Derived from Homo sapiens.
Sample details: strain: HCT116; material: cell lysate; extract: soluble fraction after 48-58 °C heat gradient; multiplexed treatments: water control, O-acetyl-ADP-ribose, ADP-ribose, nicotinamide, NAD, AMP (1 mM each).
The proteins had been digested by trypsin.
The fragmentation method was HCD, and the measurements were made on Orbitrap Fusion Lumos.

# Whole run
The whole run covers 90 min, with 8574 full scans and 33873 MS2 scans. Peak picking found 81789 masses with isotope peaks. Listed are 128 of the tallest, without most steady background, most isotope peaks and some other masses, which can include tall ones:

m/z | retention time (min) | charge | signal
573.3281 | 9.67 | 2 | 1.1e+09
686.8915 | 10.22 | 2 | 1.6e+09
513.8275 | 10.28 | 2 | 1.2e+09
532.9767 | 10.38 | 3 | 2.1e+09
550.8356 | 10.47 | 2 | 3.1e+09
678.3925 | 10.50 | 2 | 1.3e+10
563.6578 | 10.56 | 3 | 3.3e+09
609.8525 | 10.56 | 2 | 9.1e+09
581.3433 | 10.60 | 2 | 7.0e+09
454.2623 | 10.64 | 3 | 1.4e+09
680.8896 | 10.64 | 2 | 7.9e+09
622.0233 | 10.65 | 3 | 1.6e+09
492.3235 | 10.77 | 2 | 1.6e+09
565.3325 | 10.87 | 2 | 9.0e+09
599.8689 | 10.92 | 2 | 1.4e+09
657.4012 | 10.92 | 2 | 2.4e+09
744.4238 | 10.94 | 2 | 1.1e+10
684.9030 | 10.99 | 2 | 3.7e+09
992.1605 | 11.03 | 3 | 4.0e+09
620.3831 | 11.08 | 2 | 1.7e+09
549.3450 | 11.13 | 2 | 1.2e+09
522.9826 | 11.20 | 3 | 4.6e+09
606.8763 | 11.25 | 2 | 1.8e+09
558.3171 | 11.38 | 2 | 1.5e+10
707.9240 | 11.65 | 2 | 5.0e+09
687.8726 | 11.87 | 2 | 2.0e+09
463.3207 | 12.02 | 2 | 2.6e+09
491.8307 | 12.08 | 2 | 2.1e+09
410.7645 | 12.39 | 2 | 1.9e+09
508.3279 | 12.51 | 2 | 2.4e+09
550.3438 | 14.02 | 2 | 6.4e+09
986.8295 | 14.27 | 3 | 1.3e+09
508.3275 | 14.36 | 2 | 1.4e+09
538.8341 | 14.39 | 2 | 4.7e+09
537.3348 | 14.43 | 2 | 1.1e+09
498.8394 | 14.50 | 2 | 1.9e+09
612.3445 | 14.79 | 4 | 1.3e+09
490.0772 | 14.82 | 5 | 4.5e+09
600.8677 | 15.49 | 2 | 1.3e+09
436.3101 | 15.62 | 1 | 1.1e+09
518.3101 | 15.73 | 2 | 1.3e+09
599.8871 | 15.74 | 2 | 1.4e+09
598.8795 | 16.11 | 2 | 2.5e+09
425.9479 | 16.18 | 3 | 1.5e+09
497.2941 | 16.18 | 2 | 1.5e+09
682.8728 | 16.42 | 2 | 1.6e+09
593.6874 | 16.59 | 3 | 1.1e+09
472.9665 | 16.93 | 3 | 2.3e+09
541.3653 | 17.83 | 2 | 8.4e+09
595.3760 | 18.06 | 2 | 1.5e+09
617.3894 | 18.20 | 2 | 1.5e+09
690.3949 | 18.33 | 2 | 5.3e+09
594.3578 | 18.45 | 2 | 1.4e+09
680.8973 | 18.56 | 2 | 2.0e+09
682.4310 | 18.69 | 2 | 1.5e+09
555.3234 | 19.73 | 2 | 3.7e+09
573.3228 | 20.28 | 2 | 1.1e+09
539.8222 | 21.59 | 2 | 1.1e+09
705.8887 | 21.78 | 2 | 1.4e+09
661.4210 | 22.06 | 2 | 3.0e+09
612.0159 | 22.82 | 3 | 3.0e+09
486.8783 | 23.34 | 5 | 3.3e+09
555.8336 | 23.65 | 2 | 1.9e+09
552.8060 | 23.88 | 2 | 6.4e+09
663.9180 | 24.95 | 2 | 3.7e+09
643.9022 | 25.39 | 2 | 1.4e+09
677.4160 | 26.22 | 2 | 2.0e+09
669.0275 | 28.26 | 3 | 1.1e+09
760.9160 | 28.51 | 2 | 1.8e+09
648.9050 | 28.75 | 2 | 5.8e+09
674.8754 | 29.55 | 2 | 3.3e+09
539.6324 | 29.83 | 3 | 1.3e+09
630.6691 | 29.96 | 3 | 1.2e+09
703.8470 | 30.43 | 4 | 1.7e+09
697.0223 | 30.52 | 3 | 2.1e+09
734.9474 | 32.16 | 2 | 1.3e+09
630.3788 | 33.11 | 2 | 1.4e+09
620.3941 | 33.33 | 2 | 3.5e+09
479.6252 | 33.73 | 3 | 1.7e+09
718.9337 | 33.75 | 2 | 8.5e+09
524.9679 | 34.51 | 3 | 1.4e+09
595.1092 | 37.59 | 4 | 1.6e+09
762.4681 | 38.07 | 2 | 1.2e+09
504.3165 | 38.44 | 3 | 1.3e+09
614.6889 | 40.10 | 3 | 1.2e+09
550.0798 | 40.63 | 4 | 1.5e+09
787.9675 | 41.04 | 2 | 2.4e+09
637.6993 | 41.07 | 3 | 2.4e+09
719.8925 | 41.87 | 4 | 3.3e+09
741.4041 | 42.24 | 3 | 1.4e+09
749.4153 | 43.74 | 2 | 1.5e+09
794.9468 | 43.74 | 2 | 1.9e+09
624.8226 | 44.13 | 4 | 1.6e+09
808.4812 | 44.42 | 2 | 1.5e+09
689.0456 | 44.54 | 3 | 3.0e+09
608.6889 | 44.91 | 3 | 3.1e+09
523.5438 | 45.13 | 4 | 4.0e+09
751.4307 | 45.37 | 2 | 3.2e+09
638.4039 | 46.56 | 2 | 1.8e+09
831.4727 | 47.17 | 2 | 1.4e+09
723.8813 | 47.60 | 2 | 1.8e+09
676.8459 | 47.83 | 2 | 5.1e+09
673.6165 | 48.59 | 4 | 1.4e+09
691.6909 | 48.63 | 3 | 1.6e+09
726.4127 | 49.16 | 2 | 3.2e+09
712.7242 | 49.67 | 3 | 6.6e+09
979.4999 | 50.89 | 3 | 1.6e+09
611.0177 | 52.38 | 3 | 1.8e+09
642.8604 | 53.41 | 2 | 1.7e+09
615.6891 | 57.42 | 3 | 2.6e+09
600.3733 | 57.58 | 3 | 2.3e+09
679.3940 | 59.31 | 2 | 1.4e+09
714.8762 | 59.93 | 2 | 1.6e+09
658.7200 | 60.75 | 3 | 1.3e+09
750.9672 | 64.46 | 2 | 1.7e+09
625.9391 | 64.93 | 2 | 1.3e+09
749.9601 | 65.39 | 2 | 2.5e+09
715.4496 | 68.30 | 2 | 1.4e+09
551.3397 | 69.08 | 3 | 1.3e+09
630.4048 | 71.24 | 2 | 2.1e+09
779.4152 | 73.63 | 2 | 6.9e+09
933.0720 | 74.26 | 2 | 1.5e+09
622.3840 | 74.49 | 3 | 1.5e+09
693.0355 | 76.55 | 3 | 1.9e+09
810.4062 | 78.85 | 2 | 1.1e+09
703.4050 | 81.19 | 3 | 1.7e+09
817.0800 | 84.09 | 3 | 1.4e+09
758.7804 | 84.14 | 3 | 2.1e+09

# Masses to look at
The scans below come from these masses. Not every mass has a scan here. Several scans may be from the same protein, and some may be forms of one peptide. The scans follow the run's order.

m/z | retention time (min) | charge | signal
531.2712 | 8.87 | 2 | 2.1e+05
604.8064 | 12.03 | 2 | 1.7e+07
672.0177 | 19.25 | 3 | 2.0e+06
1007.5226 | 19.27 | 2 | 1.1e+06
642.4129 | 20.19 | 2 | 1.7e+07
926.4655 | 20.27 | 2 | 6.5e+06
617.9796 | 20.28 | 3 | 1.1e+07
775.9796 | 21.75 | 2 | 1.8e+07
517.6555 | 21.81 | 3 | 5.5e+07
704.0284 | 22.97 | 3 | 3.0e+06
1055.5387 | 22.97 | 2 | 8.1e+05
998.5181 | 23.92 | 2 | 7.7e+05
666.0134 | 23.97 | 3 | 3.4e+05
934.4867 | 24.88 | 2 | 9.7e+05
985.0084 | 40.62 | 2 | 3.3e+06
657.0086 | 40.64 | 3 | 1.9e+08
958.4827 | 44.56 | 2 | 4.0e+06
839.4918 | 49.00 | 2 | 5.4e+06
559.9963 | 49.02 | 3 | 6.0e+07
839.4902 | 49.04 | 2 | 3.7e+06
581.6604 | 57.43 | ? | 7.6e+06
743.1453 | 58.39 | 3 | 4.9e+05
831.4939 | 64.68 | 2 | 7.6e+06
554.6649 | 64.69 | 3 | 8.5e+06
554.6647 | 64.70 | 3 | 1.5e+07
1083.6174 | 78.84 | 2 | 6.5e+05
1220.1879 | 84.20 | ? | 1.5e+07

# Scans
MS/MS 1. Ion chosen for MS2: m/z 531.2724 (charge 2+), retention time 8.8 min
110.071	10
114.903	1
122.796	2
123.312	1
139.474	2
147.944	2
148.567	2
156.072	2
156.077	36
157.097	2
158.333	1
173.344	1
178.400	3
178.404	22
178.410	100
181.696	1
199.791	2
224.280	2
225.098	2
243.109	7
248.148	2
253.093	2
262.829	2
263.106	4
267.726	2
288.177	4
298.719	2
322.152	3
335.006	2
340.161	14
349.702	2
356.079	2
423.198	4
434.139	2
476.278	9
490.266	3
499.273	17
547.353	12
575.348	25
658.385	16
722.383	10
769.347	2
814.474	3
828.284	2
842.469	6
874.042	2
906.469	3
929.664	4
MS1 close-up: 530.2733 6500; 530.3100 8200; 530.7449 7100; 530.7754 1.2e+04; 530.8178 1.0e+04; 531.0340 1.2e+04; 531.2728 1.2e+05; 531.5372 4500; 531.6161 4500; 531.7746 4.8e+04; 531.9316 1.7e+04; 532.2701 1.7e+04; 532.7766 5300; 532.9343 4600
First choice: [+304.2071]-NGVM[+15.9949]PSH
Conf.: very high
Source protein: Small ribosomal subunit protein eS19 (RPS19, P39019)
Ions assigned: 156.077 -> y(1)+, 243.109 -> y(2)+, 340.161 -> y(3)+, 476.278 -> b(2)+, 575.348 -> b(3)+, 722.383 -> b(4)+, 906.469 -> b(6)+, 225.098 -> y(2)-H2O+, 322.152 -> y(3)-H2O+, 423.198 -> y(4)-CH4SO+, 658.385 -> b(4)-CH4SO+, 842.469 -> b(6)-CH4SO+, 547.353 -> a(3)+, 499.273 -> precursor-CH4SO++, 110.071 -> H immonium

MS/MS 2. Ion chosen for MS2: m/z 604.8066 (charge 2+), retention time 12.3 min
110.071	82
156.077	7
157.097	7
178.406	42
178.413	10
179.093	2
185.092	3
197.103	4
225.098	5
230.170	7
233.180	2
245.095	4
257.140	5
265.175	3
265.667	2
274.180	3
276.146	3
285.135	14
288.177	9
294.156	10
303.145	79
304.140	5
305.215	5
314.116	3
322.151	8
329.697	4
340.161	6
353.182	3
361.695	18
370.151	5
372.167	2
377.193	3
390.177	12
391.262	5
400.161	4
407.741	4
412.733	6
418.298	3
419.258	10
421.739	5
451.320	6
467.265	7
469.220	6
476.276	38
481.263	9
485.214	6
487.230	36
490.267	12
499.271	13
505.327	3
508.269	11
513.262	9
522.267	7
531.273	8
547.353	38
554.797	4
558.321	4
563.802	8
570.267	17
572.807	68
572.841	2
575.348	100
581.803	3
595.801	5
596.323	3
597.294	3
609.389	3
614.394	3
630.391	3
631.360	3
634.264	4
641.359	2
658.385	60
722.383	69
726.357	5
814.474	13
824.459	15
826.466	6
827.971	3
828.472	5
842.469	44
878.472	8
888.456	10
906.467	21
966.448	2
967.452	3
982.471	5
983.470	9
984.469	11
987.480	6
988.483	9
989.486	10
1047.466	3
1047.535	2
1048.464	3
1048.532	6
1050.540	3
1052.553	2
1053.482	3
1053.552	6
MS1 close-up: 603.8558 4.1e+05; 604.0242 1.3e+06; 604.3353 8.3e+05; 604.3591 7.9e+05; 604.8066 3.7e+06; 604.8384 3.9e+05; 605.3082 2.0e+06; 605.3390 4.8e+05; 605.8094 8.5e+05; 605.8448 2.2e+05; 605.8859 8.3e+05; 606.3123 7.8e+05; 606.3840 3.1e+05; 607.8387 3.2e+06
Compared with scan 1, this peptide measures about 147.07 Da heavier. Recurring here: scan 1's b(2)+, b(3)+, b(4)+ and b(6)+. Shifted by that mass: that scan's y(1)+ to 303.145 (y(2)+ here), y(2)+ to 390.177 (y(3)+ here), y(3)+ to 487.230 (y(4)+ here).
First choice: [+304.2071]-NGVM[+15.9949]PSHF
Conf.: very high
Source protein: Small ribosomal subunit protein eS19 (RPS19, P39019)
Ions assigned: 303.145 -> y(2)+, 390.177 -> y(3)+, 487.230 -> y(4)+, 634.264 -> y(5)+, 419.258 -> b(1)+, 476.276 -> b(2)+, 575.348 -> b(3)+, 722.383 -> b(4)+, 906.467 -> b(6)+, 522.267 -> b(7)++, 285.135 -> y(2)-H2O+, 372.167 -> y(3)-H2O+, 469.220 -> y(4)-H2O+, 570.267 -> y(5)-CH4SO+, 726.357 -> y(7)-CH4SO+, 558.321 -> b(3)-NH3+, 658.385 -> b(4)-CH4SO+, 842.469 -> b(6)-CH4SO+, 888.456 -> b(6)-H2O+, 513.262 -> b(7)-H2O++, 391.262 -> a(1)+, 547.353 -> a(3)+, 878.472 -> a(6)+, 572.807 -> precursor-CH4SO++, 595.801 -> precursor-H2O++, 157.097 -> internal-GV, 185.092 -> internal-PS, 197.103 -> internal-SH-CO, 225.098 -> internal-SH, 245.095 -> internal-M[+15.9949]P, 304.140 -> internal-PSH-H2O, 322.151 -> internal-PSH, 110.071 -> H immonium, 305.215 -> tag ion

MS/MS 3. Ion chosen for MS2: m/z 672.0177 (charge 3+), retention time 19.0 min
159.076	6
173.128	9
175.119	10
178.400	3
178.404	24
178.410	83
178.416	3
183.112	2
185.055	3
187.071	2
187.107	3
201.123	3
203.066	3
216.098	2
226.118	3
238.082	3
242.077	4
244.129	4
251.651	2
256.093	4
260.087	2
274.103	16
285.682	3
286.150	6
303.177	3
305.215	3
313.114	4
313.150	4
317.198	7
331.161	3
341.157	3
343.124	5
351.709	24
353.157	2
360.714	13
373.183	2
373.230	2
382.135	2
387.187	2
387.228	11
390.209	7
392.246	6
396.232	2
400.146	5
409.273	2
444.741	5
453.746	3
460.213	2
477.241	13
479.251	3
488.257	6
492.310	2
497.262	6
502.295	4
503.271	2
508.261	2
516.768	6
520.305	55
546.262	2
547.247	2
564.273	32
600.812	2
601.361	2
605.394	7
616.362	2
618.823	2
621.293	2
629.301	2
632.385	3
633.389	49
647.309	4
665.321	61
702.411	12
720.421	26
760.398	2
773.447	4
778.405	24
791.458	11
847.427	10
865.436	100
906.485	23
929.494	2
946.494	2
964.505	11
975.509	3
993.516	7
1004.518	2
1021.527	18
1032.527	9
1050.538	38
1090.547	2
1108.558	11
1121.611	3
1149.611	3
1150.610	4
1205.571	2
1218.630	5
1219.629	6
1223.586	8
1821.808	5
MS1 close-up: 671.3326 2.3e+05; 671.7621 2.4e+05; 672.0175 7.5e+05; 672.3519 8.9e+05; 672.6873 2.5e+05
First choice: [+304.2071]-SQISADSGVSLTSSSQR
Conf.: very high
Source protein: MAP kinase-activating death domain protein (MADD, Q8WXG6)
Ions assigned: 175.119 -> y(1)+, 303.177 -> y(2)+, 390.209 -> y(3)+, 477.241 -> y(4)+, 564.273 -> y(5)+, 665.321 -> y(6)+, 778.405 -> y(7)+, 865.436 -> y(8)+, 964.505 -> y(9)+, 1021.527 -> y(10)+, 1108.558 -> y(11)+, 1223.586 -> y(12)+, 392.246 -> b(1)+, 520.305 -> b(2)+, 633.389 -> b(3)+, 720.421 -> b(4)+, 791.458 -> b(5)+, 906.485 -> b(6)+, 993.516 -> b(7)+, 1050.538 -> b(8)+, 1149.611 -> b(9)+, 286.150 -> y(2)-NH3+, 373.183 -> y(3)-NH3+, 460.213 -> y(4)-NH3+, 546.262 -> y(5)-H2O+, 547.247 -> y(5)-NH3+, 647.309 -> y(6)-H2O+, 760.398 -> y(7)-H2O+, 847.427 -> y(8)-H2O+, 946.494 -> y(9)-H2O+, 1090.547 -> y(11)-H2O+, 1205.571 -> y(12)-H2O+, 502.295 -> b(2)-H2O+, 616.362 -> b(3)-NH3+, 702.411 -> b(4)-H2O+, 773.447 -> b(5)-H2O+, 975.509 -> b(7)-H2O+, 1032.527 -> b(8)-H2O+, 1218.630 -> b(10)-H2O+, 492.310 -> a(2)+, 605.394 -> a(3)+, 1121.611 -> a(9)+, 159.076 -> internal-SA, 173.128 -> internal-IS-CO, 183.112 -> internal-IS-H2O, 185.055 -> internal-DS-H2O, 187.071 -> internal-AD, 187.107 -> internal-VS, 201.123 -> internal-IS, 203.066 -> internal-DS, 216.098 -> internal-SQ, 226.118 -> internal-SGV-H2O, 242.077 -> internal-DSG-H2O, 244.129 -> internal-SGV, 256.093 -> internal-SAD-H2O, 260.087 -> internal-DSG, 274.103 -> internal-SAD, 331.161 -> internal-SGVS, 387.187 -> internal-ISAD, 305.215 -> tag ion, 1219.629 -> b(10)-H2O+ 13C

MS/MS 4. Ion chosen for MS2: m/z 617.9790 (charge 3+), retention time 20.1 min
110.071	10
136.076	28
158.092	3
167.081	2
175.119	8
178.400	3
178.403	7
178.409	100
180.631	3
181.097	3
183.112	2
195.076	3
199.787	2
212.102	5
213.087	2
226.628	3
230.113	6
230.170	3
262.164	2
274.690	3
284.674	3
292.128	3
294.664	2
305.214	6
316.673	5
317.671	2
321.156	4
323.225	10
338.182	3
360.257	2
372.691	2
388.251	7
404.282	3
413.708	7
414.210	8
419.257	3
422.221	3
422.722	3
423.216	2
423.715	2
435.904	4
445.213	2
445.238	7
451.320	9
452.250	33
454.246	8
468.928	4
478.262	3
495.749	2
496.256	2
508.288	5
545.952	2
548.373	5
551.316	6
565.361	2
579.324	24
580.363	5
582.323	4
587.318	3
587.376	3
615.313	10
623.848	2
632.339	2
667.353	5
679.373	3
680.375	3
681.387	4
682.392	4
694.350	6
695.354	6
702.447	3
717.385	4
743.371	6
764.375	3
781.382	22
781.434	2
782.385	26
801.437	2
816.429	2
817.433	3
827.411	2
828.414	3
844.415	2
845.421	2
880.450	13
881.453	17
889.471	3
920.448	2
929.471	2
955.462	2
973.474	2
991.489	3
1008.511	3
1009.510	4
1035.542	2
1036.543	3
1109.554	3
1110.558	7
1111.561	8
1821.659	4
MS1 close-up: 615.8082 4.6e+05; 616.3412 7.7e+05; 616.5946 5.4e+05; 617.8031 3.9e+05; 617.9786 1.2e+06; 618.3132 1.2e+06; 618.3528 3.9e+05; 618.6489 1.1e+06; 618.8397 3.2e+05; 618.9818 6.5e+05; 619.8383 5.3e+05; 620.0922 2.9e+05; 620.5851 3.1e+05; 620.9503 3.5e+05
First choice: [+304.2071]-M[+15.9949]YQTQVSDAGLYR
Conf.: very high
Source protein: Prostaglandin F2 receptor negative regulator (PTGFRN, Q9P2B2)
Ions assigned: 175.119 -> y(1)+, 338.182 -> y(2)+, 508.288 -> y(4)+, 579.324 -> y(5)+, 694.350 -> y(6)+, 781.382 -> y(7)+, 880.450 -> y(8)+, 1008.511 -> y(9)+, 1109.554 -> y(10)+, 452.250 -> b(1)+, 615.313 -> b(2)+, 743.371 -> b(3)+, 844.415 -> b(4)+, 158.092 -> y(1)-NH3+, 321.156 -> y(2)-NH3+, 991.489 -> y(9)-NH3+, 495.749 -> y(9)-H2O++, 551.316 -> b(2)-CH4SO+, 679.373 -> b(3)-CH4SO+, 587.318 -> a(2)+, 816.429 -> a(4)+, 136.076 -> Y immonium, 305.214 -> tag ion

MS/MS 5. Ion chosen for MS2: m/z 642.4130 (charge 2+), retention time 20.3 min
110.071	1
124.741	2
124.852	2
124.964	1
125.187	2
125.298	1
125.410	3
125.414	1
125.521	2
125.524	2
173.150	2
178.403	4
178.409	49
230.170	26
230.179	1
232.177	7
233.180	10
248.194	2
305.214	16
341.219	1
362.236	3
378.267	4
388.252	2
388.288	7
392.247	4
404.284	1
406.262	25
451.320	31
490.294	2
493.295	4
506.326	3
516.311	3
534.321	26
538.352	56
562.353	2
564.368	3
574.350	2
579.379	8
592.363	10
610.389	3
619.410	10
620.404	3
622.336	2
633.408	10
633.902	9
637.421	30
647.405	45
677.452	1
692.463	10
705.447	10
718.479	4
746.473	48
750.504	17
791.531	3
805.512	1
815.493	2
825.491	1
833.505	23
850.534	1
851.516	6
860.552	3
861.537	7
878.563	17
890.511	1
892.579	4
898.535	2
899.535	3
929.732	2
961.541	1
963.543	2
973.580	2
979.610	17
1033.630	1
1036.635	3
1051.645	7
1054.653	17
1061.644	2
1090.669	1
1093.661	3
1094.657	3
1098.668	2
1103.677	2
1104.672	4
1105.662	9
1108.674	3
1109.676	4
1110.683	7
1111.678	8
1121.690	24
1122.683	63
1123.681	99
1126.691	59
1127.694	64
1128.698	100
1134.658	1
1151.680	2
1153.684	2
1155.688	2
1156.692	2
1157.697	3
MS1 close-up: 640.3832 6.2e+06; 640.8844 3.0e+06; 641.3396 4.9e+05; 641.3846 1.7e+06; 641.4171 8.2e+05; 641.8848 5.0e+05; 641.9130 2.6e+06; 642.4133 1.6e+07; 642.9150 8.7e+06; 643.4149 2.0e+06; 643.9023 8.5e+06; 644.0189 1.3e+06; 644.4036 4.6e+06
First choice: [+304.2071]-TAGLVSK[+304.2071]
Conf.: high
Source protein: Histone-lysine N-methyltransferase ASH1L (ASH1L, Q9NR48)
Ions assigned: 451.320 -> y(1)+, 538.352 -> y(2)+, 637.421 -> y(3)+, 750.504 -> y(4)+, 878.563 -> y(6)+, 406.262 -> b(1)+, 534.321 -> b(3)+, 647.405 -> b(4)+, 746.473 -> b(5)+, 833.505 -> b(6)+, 619.410 -> y(3)-H2O+, 860.552 -> y(6)-H2O+, 861.537 -> y(6)-NH3+, 516.311 -> b(3)-H2O+, 815.493 -> b(6)-H2O+, 378.267 -> a(1)+, 506.326 -> a(3)+, 718.479 -> a(5)+, 805.512 -> a(6)+, 633.408 -> precursor-H2O++, 633.902 -> precursor-NH3++, 341.219 -> internal-AGLV, 305.214 -> tag ion

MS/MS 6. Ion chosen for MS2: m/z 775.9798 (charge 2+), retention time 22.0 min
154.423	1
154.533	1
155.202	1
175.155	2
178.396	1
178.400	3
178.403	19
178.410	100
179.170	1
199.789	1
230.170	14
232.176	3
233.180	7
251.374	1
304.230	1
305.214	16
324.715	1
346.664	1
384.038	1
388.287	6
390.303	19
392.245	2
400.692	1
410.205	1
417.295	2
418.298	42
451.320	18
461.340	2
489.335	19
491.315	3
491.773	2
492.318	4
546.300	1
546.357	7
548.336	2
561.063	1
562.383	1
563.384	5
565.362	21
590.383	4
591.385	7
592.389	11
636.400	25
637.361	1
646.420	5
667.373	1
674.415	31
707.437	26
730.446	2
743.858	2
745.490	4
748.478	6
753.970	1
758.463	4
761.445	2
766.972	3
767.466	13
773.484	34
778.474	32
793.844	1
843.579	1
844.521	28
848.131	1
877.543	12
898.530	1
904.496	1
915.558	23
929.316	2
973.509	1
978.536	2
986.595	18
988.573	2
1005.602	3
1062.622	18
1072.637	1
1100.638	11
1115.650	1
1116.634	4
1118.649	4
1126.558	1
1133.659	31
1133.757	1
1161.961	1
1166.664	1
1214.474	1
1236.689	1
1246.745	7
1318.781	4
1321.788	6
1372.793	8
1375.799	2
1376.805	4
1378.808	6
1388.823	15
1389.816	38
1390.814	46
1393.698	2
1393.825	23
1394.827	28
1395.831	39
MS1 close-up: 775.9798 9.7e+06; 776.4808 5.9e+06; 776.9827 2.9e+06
First choice: [+304.2071]-IAGQVAAANK[+304.2071]
Conf.: very high
Source protein: Small ribosomal subunit protein eS19 (RPS19, P39019)
Ions assigned: 451.320 -> y(1)+, 565.362 -> y(2)+, 636.400 -> y(3)+, 707.437 -> y(4)+, 778.474 -> y(5)+, 877.543 -> y(6)+, 1005.602 -> y(7)+, 1062.622 -> y(8)+, 1133.659 -> y(9)+, 418.298 -> b(1)+, 489.335 -> b(2)+, 546.357 -> b(3)+, 674.415 -> b(4)+, 773.484 -> b(5)+, 844.521 -> b(6)+, 915.558 -> b(7)+, 986.595 -> b(8)+, 1100.638 -> b(9)+, 548.336 -> y(2)-NH3+, 761.445 -> y(5)-NH3+, 988.573 -> y(7)-NH3+, 1116.634 -> y(9)-NH3+, 898.530 -> b(7)-NH3+, 390.303 -> a(1)+, 461.340 -> a(2)+, 646.420 -> a(4)+, 745.490 -> a(5)+, 1072.637 -> a(9)+, 766.972 -> precursor-H2O++, 767.466 -> precursor-NH3++, 305.214 -> tag ion

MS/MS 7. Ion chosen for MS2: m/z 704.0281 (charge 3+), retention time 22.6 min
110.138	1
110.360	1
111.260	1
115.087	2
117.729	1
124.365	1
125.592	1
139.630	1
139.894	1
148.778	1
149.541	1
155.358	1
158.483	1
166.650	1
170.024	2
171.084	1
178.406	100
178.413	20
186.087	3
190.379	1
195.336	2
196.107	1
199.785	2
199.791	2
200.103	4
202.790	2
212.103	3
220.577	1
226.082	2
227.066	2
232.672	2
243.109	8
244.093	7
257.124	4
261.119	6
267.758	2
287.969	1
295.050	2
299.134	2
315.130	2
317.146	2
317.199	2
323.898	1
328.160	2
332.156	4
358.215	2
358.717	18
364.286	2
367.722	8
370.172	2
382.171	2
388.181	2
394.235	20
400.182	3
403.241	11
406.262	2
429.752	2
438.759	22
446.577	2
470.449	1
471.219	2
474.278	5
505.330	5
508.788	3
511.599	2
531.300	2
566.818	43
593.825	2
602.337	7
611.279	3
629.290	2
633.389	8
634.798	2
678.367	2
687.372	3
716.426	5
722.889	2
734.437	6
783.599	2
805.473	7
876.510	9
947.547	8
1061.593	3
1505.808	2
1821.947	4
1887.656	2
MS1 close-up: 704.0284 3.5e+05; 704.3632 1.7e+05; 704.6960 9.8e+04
First choice: [+304.2071]-TVQTAAANAASTAASSAAQN
Conf.: very high
Source protein: Secretory carrier-associated membrane protein 1 (SCAMP1, O15126)
Ions assigned: 261.119 -> y(2)+, 332.156 -> y(3)+, 406.262 -> b(1)+, 505.330 -> b(2)+, 633.389 -> b(3)+, 734.437 -> b(4)+, 805.473 -> b(5)+, 876.510 -> b(6)+, 947.547 -> b(7)+, 1061.593 -> b(8)+, 243.109 -> y(2)-H2O+, 244.093 -> y(2)-NH3+, 315.130 -> y(3)-NH3+, 716.426 -> b(4)-H2O+

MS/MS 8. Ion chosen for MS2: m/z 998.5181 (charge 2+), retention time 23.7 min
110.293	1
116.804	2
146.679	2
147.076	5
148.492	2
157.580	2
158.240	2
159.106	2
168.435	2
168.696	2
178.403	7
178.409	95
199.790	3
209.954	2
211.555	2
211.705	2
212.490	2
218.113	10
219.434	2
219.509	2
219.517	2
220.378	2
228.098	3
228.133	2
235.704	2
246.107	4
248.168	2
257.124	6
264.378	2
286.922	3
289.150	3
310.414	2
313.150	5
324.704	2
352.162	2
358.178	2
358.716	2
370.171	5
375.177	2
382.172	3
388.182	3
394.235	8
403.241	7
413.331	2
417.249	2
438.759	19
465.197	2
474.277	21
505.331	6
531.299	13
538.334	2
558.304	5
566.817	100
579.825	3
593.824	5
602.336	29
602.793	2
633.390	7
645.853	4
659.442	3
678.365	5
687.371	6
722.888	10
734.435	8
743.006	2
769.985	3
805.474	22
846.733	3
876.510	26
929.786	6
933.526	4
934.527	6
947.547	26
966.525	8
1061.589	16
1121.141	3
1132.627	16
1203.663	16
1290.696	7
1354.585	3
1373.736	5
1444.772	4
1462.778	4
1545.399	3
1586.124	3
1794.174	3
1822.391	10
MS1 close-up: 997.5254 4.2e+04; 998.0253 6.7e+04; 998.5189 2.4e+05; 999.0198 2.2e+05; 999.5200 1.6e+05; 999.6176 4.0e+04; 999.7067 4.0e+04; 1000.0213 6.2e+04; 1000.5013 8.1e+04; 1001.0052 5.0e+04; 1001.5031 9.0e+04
Compared with scan 7, this peptide measures about 114.04 Da lighter. Shared peaks include that scan's b(2)+, b(3)+, b(4)+, b(5)+, b(6)+, b(7)+ and b(8)+. Moved by the same mass: scan 7's y(2)+ to 147.076 (y(1)+ here), y(3)+ to 218.113 (y(2)+ here).
First choice: [+304.2071]-TVQTAAANAASTAASSAAQ
Conf.: very high
Source protein: Secretory carrier-associated membrane protein 1 (SCAMP1, O15126)
Ions assigned: 147.076 -> y(1)+, 218.113 -> y(2)+, 289.150 -> y(3)+, 505.331 -> b(2)+, 633.390 -> b(3)+, 734.435 -> b(4)+, 805.474 -> b(5)+, 876.510 -> b(6)+, 947.547 -> b(7)+, 1061.589 -> b(8)+, 1132.627 -> b(9)+, 1203.663 -> b(10)+, 1290.696 -> b(11)+, 1462.778 -> b(13)+, 1373.736 -> b(12)-H2O+, 1444.772 -> b(13)-H2O+, 228.098 -> internal-ASS-H2O, 246.107 -> internal-ASS, 257.124 -> internal-AAN

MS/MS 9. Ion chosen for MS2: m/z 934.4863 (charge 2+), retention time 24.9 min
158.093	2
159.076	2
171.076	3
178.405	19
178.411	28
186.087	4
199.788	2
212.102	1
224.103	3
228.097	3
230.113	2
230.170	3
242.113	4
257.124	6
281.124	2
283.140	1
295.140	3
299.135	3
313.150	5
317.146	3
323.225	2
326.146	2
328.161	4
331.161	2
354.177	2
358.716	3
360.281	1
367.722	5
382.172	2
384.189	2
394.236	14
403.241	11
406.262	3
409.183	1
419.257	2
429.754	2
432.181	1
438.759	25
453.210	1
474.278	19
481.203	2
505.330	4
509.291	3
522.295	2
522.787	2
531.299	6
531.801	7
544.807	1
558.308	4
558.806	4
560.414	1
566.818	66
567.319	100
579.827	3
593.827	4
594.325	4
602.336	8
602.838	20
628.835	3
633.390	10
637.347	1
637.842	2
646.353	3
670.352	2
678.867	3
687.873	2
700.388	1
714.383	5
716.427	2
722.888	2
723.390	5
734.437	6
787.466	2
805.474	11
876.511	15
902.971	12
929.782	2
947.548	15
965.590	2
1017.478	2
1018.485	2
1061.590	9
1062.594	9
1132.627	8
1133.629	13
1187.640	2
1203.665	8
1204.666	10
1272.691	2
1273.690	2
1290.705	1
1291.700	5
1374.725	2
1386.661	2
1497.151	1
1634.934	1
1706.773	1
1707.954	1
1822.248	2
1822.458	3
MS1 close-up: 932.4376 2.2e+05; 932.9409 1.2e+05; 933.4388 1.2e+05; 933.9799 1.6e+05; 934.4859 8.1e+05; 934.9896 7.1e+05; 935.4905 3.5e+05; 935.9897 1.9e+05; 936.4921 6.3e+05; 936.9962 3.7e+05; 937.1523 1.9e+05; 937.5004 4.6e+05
Against scan 8, this peptide measures about 128.06 Da lighter. Shared peaks include that scan's b(4)+, b(5)+, b(6)+, b(7)+, b(8)+, b(9)+, b(10)+ and b(11)+.
First choice: [+304.2071]-TVQTAAANAASTAASSAA
Conf.: very high
Source protein: Secretory carrier-associated membrane protein 1 (SCAMP1, O15126)
Ions assigned: 406.262 -> b(1)+, 505.330 -> b(2)+, 633.390 -> b(3)+, 734.437 -> b(4)+, 805.474 -> b(5)+, 876.511 -> b(6)+, 947.548 -> b(7)+, 1061.590 -> b(8)+, 1132.627 -> b(9)+, 1203.665 -> b(10)+, 1290.705 -> b(11)+, 230.113 -> y(3)-H2O+, 317.146 -> y(4)-H2O+, 716.427 -> b(4)-H2O+, 787.466 -> b(5)-H2O+, 1272.691 -> b(11)-H2O+, 1374.725 -> b(12)-NH3+, 1062.594 -> b(8)+ 13C, 1204.666 -> b(10)+ 13C, 1273.690 -> b(11)-H2O+ 13C

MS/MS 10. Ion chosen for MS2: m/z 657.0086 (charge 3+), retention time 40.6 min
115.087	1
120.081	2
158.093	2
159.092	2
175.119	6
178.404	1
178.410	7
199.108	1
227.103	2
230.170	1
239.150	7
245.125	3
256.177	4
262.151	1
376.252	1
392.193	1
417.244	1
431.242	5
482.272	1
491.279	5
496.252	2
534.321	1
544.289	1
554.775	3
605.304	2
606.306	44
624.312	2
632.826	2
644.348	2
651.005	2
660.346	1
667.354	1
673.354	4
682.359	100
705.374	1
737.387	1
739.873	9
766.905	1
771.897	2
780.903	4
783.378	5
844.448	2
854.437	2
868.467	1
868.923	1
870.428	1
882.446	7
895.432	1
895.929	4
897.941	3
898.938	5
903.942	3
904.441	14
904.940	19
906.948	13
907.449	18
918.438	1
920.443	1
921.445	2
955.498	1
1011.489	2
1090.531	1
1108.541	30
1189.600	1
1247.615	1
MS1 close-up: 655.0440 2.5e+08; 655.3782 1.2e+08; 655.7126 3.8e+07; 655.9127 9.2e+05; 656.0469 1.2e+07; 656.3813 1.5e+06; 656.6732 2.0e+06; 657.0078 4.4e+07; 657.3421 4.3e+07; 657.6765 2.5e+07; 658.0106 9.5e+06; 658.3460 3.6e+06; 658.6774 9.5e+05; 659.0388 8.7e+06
First choice: [+304.2071]-ADDVRPEVTWSFSR
Conf.: very high
Source protein: Prostaglandin F2 receptor negative regulator (PTGFRN, Q9P2B2)
Ions assigned: 175.119 -> y(1)+, 262.151 -> y(2)+, 496.252 -> y(4)+, 783.378 -> y(6)+, 392.193 -> y(6)++, 882.446 -> y(7)+, 1011.489 -> y(8)+, 1108.541 -> y(9)+, 554.775 -> y(9)++, 632.826 -> y(10)++, 682.359 -> y(11)++, 739.873 -> y(12)++, 376.252 -> b(1)+, 491.279 -> b(2)+, 606.306 -> b(3)+, 705.374 -> b(4)+, 431.242 -> b(5)++, 544.289 -> b(7)++, 644.348 -> b(9)++, 737.387 -> b(10)++, 780.903 -> b(11)++, 854.437 -> b(12)++, 158.093 -> y(1)-NH3+, 245.125 -> y(2)-NH3+, 1090.531 -> y(9)-H2O+, 1247.615 -> y(10)-NH3+, 624.312 -> y(10)-NH3++, 673.354 -> y(11)-H2O++, 844.448 -> b(5)-NH3+, 771.897 -> b(11)-H2O++, 651.005 -> precursor-H2O+++, 199.108 -> internal-PE-CO, 227.103 -> internal-PE, 256.177 -> internal-VR, 482.272 -> internal-VRPE, 120.081 -> F immonium, 159.092 -> W immonium

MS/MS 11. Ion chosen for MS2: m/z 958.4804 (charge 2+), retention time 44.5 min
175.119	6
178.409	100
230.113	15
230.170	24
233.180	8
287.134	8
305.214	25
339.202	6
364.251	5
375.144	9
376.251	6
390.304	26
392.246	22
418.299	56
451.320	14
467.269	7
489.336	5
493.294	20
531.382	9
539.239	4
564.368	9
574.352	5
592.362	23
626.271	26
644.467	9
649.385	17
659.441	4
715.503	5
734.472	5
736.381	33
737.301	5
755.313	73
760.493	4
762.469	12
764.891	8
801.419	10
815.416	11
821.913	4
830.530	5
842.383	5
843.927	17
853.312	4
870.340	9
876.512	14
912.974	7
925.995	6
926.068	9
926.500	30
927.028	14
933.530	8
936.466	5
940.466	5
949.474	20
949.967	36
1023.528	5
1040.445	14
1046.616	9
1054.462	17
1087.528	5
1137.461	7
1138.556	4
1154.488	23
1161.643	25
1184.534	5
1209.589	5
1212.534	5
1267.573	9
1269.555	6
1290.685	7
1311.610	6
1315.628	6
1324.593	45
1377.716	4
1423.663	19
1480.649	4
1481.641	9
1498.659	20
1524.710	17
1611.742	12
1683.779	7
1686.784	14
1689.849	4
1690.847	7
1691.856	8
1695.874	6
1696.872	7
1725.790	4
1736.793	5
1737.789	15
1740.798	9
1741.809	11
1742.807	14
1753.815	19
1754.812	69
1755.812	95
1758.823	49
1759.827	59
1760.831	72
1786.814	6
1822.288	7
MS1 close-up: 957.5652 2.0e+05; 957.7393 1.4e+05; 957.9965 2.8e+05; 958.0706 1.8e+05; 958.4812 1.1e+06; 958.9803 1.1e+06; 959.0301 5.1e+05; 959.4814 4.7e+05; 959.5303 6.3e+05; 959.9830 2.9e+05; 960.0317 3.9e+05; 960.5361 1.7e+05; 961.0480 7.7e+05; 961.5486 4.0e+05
First choice: [+304.2071]-STVGLNGLDESFC[+57.0215]GR
Conf.: very high
Source protein: ZZ-type zinc finger-containing protein 3 (ZZZ3, Q8IYH5)
Ions assigned: 175.119 -> y(1)+, 539.239 -> y(4)+, 626.271 -> y(5)+, 755.313 -> y(6)+, 870.340 -> y(7)+, 1040.445 -> y(9)+, 1154.488 -> y(10)+, 1267.573 -> y(11)+, 1324.593 -> y(12)+, 1423.663 -> y(13)+, 1524.710 -> y(14)+, 392.246 -> b(1)+, 493.294 -> b(2)+, 592.362 -> b(3)+, 649.385 -> b(4)+, 762.469 -> b(5)+, 876.512 -> b(6)+, 933.530 -> b(7)+, 1046.616 -> b(8)+, 1161.643 -> b(9)+, 1290.685 -> b(10)+, 1377.716 -> b(11)+, 375.144 -> y(3)-NH3+, 737.301 -> y(6)-H2O+, 853.312 -> y(7)-NH3+, 1137.461 -> y(10)-NH3+, 574.352 -> b(3)-H2O+, 364.251 -> a(1)+, 564.368 -> a(3)+, 734.472 -> a(5)+, 949.474 -> precursor-H2O++, 949.967 -> precursor-NH3++, 305.214 -> tag ion

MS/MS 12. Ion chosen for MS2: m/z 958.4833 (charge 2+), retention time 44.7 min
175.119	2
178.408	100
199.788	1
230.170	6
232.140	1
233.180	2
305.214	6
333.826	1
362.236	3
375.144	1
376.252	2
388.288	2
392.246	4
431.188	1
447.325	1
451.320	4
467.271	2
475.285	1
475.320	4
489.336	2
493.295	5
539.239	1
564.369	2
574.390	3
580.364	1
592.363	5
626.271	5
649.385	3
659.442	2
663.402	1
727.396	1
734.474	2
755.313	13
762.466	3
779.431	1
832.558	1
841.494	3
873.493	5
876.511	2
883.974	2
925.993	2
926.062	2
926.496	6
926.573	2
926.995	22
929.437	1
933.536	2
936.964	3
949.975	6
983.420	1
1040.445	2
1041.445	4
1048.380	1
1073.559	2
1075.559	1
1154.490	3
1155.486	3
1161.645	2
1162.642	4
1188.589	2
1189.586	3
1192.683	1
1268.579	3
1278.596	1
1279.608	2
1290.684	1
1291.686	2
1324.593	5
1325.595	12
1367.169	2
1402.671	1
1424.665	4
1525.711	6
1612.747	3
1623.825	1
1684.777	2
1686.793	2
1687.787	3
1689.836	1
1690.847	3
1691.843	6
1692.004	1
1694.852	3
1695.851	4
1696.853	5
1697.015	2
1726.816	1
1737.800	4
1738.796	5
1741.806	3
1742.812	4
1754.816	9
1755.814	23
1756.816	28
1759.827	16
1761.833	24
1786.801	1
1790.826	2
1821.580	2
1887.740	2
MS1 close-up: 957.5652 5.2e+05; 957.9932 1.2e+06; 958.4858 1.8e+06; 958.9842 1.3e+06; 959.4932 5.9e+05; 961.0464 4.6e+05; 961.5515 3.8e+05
The same precursor as scan 11 and at about the same time. Recurring here: scan 11's b(10)+, y(1)+, y(4)+, y(5)+, y(6)+, y(9)+, y(10)+ and y(12)+.
First choice: [+304.2071]-STVGLNGLDESFC[+57.0215]GR
Conf.: very high
Source protein: ZZ-type zinc finger-containing protein 3 (ZZZ3, Q8IYH5)
Ions assigned: 175.119 -> y(1)+, 232.140 -> y(2)+, 539.239 -> y(4)+, 626.271 -> y(5)+, 755.313 -> y(6)+, 983.420 -> y(8)+, 1040.445 -> y(9)+, 1154.490 -> y(10)+, 1324.593 -> y(12)+, 392.246 -> b(1)+, 493.295 -> b(2)+, 592.363 -> b(3)+, 649.385 -> b(4)+, 762.466 -> b(5)+, 876.511 -> b(6)+, 933.536 -> b(7)+, 1161.645 -> b(9)+, 1290.684 -> b(10)+, 375.144 -> y(3)-NH3+, 475.285 -> b(2)-H2O+, 564.369 -> a(3)+, 734.474 -> a(5)+, 305.214 -> tag ion, 1155.486 -> y(10)+ 13C, 1162.642 -> b(9)+ 13C, 1291.686 -> b(10)+ 13C

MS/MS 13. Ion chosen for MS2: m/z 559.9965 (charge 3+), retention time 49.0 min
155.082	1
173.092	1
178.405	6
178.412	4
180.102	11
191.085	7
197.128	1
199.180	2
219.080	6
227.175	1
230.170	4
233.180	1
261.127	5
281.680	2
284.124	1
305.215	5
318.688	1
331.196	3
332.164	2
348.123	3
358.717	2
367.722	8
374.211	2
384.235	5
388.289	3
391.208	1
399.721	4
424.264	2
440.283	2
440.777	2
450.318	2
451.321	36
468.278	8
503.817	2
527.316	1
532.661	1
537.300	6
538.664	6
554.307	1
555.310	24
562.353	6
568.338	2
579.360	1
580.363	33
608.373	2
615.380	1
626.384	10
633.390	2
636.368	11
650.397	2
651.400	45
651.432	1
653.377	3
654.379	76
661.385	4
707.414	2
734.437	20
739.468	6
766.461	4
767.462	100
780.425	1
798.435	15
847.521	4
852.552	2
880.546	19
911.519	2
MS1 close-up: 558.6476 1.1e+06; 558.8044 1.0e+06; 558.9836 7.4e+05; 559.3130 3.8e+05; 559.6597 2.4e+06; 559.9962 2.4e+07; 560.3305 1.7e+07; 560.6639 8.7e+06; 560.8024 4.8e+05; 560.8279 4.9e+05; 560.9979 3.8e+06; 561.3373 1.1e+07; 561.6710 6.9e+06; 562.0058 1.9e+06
First choice: [+304.2071]-YSVLIM[+15.9949]AEK[+304.2071]
Conf.: very high
Source protein: Prostaglandin F2 receptor negative regulator (PTGFRN, Q9P2B2)
Ions assigned: 451.321 -> y(1)+, 580.363 -> y(2)+, 651.400 -> y(3)+, 798.435 -> y(4)+, 399.721 -> y(4)++, 911.519 -> y(5)+, 468.278 -> b(1)+, 555.310 -> b(2)+, 654.379 -> b(3)+, 767.462 -> b(4)+, 880.546 -> b(5)+, 562.353 -> y(2)-H2O+, 281.680 -> y(2)-H2O++, 633.390 -> y(3)-H2O+, 734.437 -> y(4)-CH4SO+, 780.425 -> y(4)-H2O+, 367.722 -> y(4)-CH4SO++, 391.208 -> y(4)-NH3++, 847.521 -> y(5)-CH4SO+, 537.300 -> b(2)-H2O+, 636.368 -> b(3)-H2O+, 440.283 -> a(1)+, 527.316 -> a(2)+, 626.384 -> a(3)+, 739.468 -> a(4)+, 852.552 -> a(5)+, 538.664 -> precursor-CH4SO+++, 191.085 -> internal-M[+15.9949]A-CO, 199.180 -> internal-LI-CO, 219.080 -> internal-M[+15.9949]A, 227.175 -> internal-LI, 261.127 -> internal-IM[+15.9949], 332.164 -> internal-IM[+15.9949]A, 348.123 -> internal-M[+15.9949]AE, 374.211 -> internal-LIM[+15.9949], 305.215 -> tag ion

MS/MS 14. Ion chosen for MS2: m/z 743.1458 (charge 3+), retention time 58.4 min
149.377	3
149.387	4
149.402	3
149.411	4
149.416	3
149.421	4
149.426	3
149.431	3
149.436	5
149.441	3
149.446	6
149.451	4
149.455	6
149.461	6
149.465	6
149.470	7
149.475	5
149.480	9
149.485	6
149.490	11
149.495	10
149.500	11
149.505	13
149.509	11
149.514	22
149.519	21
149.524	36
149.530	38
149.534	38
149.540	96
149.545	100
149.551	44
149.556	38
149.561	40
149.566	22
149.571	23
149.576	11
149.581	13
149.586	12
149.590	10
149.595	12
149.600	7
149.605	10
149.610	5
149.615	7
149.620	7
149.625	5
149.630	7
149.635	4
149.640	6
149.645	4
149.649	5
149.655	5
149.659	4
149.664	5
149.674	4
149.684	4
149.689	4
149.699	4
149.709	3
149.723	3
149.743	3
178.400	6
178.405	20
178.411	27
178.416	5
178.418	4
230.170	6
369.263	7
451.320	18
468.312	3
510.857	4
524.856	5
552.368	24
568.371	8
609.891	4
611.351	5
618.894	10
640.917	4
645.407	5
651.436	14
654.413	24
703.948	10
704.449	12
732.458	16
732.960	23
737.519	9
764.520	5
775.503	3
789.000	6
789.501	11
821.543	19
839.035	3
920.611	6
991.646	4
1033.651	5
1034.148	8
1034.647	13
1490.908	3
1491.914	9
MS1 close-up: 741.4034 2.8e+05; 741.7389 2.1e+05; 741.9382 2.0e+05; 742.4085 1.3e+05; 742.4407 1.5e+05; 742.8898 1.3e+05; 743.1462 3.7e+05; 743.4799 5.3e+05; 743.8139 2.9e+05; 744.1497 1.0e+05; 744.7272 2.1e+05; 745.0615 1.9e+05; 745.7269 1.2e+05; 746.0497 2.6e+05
First choice: [+304.2071]-K[+304.2071]PTISTAVGLVTK[+304.2071]
Conf.: very high
Source protein: Histone-lysine N-methyltransferase ASH1L (ASH1L, Q9NR48)
Ions assigned: 451.320 -> y(1)+, 552.368 -> y(2)+, 651.436 -> y(3)+, 764.520 -> y(4)+, 821.543 -> y(5)+, 920.611 -> y(6)+, 991.646 -> y(7)+, 1490.908 -> y(12)+, 737.519 -> b(1)+, 369.263 -> b(1)++, 468.312 -> b(3)++, 524.856 -> b(4)++, 568.371 -> b(5)++, 618.894 -> b(6)++, 654.413 -> b(7)++, 703.948 -> b(8)++, 732.458 -> b(9)++, 789.000 -> b(10)++, 609.891 -> b(6)-H2O++, 645.407 -> b(7)-H2O++, 704.449 -> b(8)++ 13C, 732.960 -> b(9)++ 13C

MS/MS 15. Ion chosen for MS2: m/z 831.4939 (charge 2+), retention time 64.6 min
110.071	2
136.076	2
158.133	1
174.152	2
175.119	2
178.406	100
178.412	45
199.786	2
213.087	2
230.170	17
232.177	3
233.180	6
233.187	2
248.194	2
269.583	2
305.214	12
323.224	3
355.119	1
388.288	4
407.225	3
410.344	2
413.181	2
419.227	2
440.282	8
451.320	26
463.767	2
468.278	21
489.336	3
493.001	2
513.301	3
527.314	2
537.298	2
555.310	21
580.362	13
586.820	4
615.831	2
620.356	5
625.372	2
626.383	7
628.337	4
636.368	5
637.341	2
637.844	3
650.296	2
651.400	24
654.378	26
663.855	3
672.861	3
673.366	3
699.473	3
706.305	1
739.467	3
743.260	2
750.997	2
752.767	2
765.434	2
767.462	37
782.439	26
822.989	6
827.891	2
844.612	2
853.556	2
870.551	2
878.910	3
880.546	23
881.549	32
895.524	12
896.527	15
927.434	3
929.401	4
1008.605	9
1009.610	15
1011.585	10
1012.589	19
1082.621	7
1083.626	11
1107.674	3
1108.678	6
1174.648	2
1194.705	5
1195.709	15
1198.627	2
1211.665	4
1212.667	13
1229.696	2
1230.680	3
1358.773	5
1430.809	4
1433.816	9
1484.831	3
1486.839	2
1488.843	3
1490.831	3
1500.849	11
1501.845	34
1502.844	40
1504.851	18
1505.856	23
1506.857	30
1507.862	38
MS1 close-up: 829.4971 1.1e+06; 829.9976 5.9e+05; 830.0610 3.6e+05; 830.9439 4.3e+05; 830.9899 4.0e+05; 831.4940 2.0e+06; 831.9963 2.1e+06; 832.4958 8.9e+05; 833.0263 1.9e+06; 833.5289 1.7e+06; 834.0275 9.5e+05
Relative to scan 13, the neutral mass is about 15.99 Da lighter. Recurring here: scan 13's b(1)+, b(2)+, b(3)+, b(4)+, b(5)+, y(1)+, y(2)+ and y(3)+. Moved by the same mass: that scan's y(4)+ to 782.439, y(5)+ to 895.524.
First choice: [+304.2071]-YSVLIMAEK[+304.2071]
Conf.: very high
Source protein: Prostaglandin F2 receptor negative regulator (PTGFRN, Q9P2B2)
Ions assigned: 451.320 -> y(1)+, 580.362 -> y(2)+, 651.400 -> y(3)+, 782.439 -> y(4)+, 895.524 -> y(5)+, 1008.605 -> y(6)+, 1107.674 -> y(7)+, 1194.705 -> y(8)+, 468.278 -> b(1)+, 555.310 -> b(2)+, 654.378 -> b(3)+, 767.462 -> b(4)+, 880.546 -> b(5)+, 1011.585 -> b(6)+, 1082.621 -> b(7)+, 1211.665 -> b(8)+, 537.298 -> b(2)-H2O+, 636.368 -> b(3)-H2O+, 440.282 -> a(1)+, 527.314 -> a(2)+, 626.383 -> a(3)+, 739.467 -> a(4)+, 136.076 -> Y immonium, 305.214 -> tag ion

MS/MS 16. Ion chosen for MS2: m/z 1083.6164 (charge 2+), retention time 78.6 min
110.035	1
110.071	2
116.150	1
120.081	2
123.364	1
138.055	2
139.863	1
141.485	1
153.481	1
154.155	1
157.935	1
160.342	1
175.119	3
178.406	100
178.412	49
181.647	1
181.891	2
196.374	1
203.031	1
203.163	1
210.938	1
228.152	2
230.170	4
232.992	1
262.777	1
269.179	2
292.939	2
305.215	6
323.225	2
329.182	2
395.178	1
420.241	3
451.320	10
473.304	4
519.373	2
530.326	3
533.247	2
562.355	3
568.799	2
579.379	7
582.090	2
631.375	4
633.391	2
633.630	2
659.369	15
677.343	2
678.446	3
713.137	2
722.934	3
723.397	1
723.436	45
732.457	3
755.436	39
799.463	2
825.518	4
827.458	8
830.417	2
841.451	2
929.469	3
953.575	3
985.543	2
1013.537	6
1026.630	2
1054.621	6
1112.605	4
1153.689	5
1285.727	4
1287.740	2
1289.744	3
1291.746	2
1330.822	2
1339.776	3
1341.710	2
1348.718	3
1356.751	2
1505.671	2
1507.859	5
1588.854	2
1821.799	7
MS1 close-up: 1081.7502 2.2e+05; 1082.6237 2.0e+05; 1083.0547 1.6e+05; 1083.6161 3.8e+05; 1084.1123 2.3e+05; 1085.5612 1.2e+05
First choice: [+304.2071]-PAGEPAWVTQFVQK[+304.2071]
Conf.: very high
Source protein: ATP-dependent DNA helicase DDX11 (DDX11, Q96FC9) (or a close relative)
Ions assigned: 451.320 -> y(1)+, 579.379 -> y(2)+, 678.446 -> y(3)+, 825.518 -> y(4)+, 953.575 -> y(5)+, 1054.621 -> y(6)+, 1153.689 -> y(7)+, 1339.776 -> y(8)+, 1507.859 -> y(10)+, 473.304 -> b(2)+, 530.326 -> b(3)+, 659.369 -> b(4)+, 827.458 -> b(6)+, 1013.537 -> b(7)+, 1112.605 -> b(8)+, 1341.710 -> b(10)+, 562.355 -> y(2)-NH3+, 631.375 -> a(4)+, 799.463 -> a(6)+, 985.543 -> a(7)+, 329.182 -> internal-VTQ, 120.081 -> F immonium, 305.215 -> tag ion

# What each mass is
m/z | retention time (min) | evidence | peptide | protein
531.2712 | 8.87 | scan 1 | [+304.2071]-NGVM[+15.9949]PSH | RPS19
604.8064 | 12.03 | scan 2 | [+304.2071]-NGVM[+15.9949]PSHF | RPS19
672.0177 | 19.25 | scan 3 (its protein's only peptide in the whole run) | [+304.2071]-SQISADSGVSLTSSSQR | MADD (rests on one peptide)
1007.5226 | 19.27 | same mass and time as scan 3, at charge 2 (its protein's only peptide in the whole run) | [+304.2071]-SQISADSGVSLTSSSQR | MADD (rests on one peptide)
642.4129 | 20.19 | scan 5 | [+304.2071]-TAGLVSK[+304.2071] | ASH1L
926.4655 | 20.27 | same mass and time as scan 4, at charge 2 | [+304.2071]-M[+15.9949]YQTQVSDAGLYR | PTGFRN
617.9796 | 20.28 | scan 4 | [+304.2071]-M[+15.9949]YQTQVSDAGLYR | PTGFRN
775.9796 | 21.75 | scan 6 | [+304.2071]-IAGQVAAANK[+304.2071] | RPS19
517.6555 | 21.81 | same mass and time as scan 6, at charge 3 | [+304.2071]-IAGQVAAANK[+304.2071] | RPS19
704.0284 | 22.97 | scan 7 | [+304.2071]-TVQTAAANAASTAASSAAQN | SCAMP1
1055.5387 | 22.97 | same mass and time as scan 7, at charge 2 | [+304.2071]-TVQTAAANAASTAASSAAQN | SCAMP1
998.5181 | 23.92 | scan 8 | [+304.2071]-TVQTAAANAASTAASSAAQ | SCAMP1
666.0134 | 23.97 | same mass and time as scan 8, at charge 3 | [+304.2071]-TVQTAAANAASTAASSAAQ | SCAMP1
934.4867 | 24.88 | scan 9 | [+304.2071]-TVQTAAANAASTAASSAA | SCAMP1
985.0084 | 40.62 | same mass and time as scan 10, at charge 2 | [+304.2071]-ADDVRPEVTWSFSR | PTGFRN
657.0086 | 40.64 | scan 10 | [+304.2071]-ADDVRPEVTWSFSR | PTGFRN
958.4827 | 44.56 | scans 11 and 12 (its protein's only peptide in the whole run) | [+304.2071]-STVGLNGLDESFC[+57.0215]GR | ZZZ3 (rests on one peptide)
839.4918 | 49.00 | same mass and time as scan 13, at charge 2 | [+304.2071]-YSVLIM[+15.9949]AEK[+304.2071] | PTGFRN
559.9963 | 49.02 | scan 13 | [+304.2071]-YSVLIM[+15.9949]AEK[+304.2071] | PTGFRN
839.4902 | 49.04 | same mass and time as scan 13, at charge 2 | [+304.2071]-YSVLIM[+15.9949]AEK[+304.2071] | PTGFRN
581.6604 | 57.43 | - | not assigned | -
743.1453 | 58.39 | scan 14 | [+304.2071]-K[+304.2071]PTISTAVGLVTK[+304.2071] | ASH1L
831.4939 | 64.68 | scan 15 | [+304.2071]-YSVLIMAEK[+304.2071] | PTGFRN
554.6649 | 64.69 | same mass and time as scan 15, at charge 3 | [+304.2071]-YSVLIMAEK[+304.2071] | PTGFRN
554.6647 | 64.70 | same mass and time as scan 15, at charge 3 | [+304.2071]-YSVLIMAEK[+304.2071] | PTGFRN
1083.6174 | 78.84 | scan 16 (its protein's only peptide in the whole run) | [+304.2071]-PAGEPAWVTQFVQK[+304.2071] | DDX11 (or a close relative) (rests on one peptide)
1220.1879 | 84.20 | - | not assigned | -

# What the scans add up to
- Scans 1, 2 and 6: 3 peptides of Small ribosomal subunit protein eS19 (RPS19, P39019). These scans cover residues 85-92 and 134-143 of its 145 residues.
- Scans 4, 10, 13 and 15: 3 peptides of Prostaglandin F2 receptor negative regulator (PTGFRN, Q9P2B2). These scans cover residues 306-319, 583-591 and 642-654 of its 879 residues.
- Scans 5 and 14: 2 peptides of Histone-lysine N-methyltransferase ASH1L (ASH1L, Q9NR48). These scans cover residues 245-251 and 273-285 of its 2969 residues.
- Scans 7, 8 and 9: 3 peptides of Secretory carrier-associated membrane protein 1 (SCAMP1, O15126). These scans cover residues 312-331 of its 338 residues.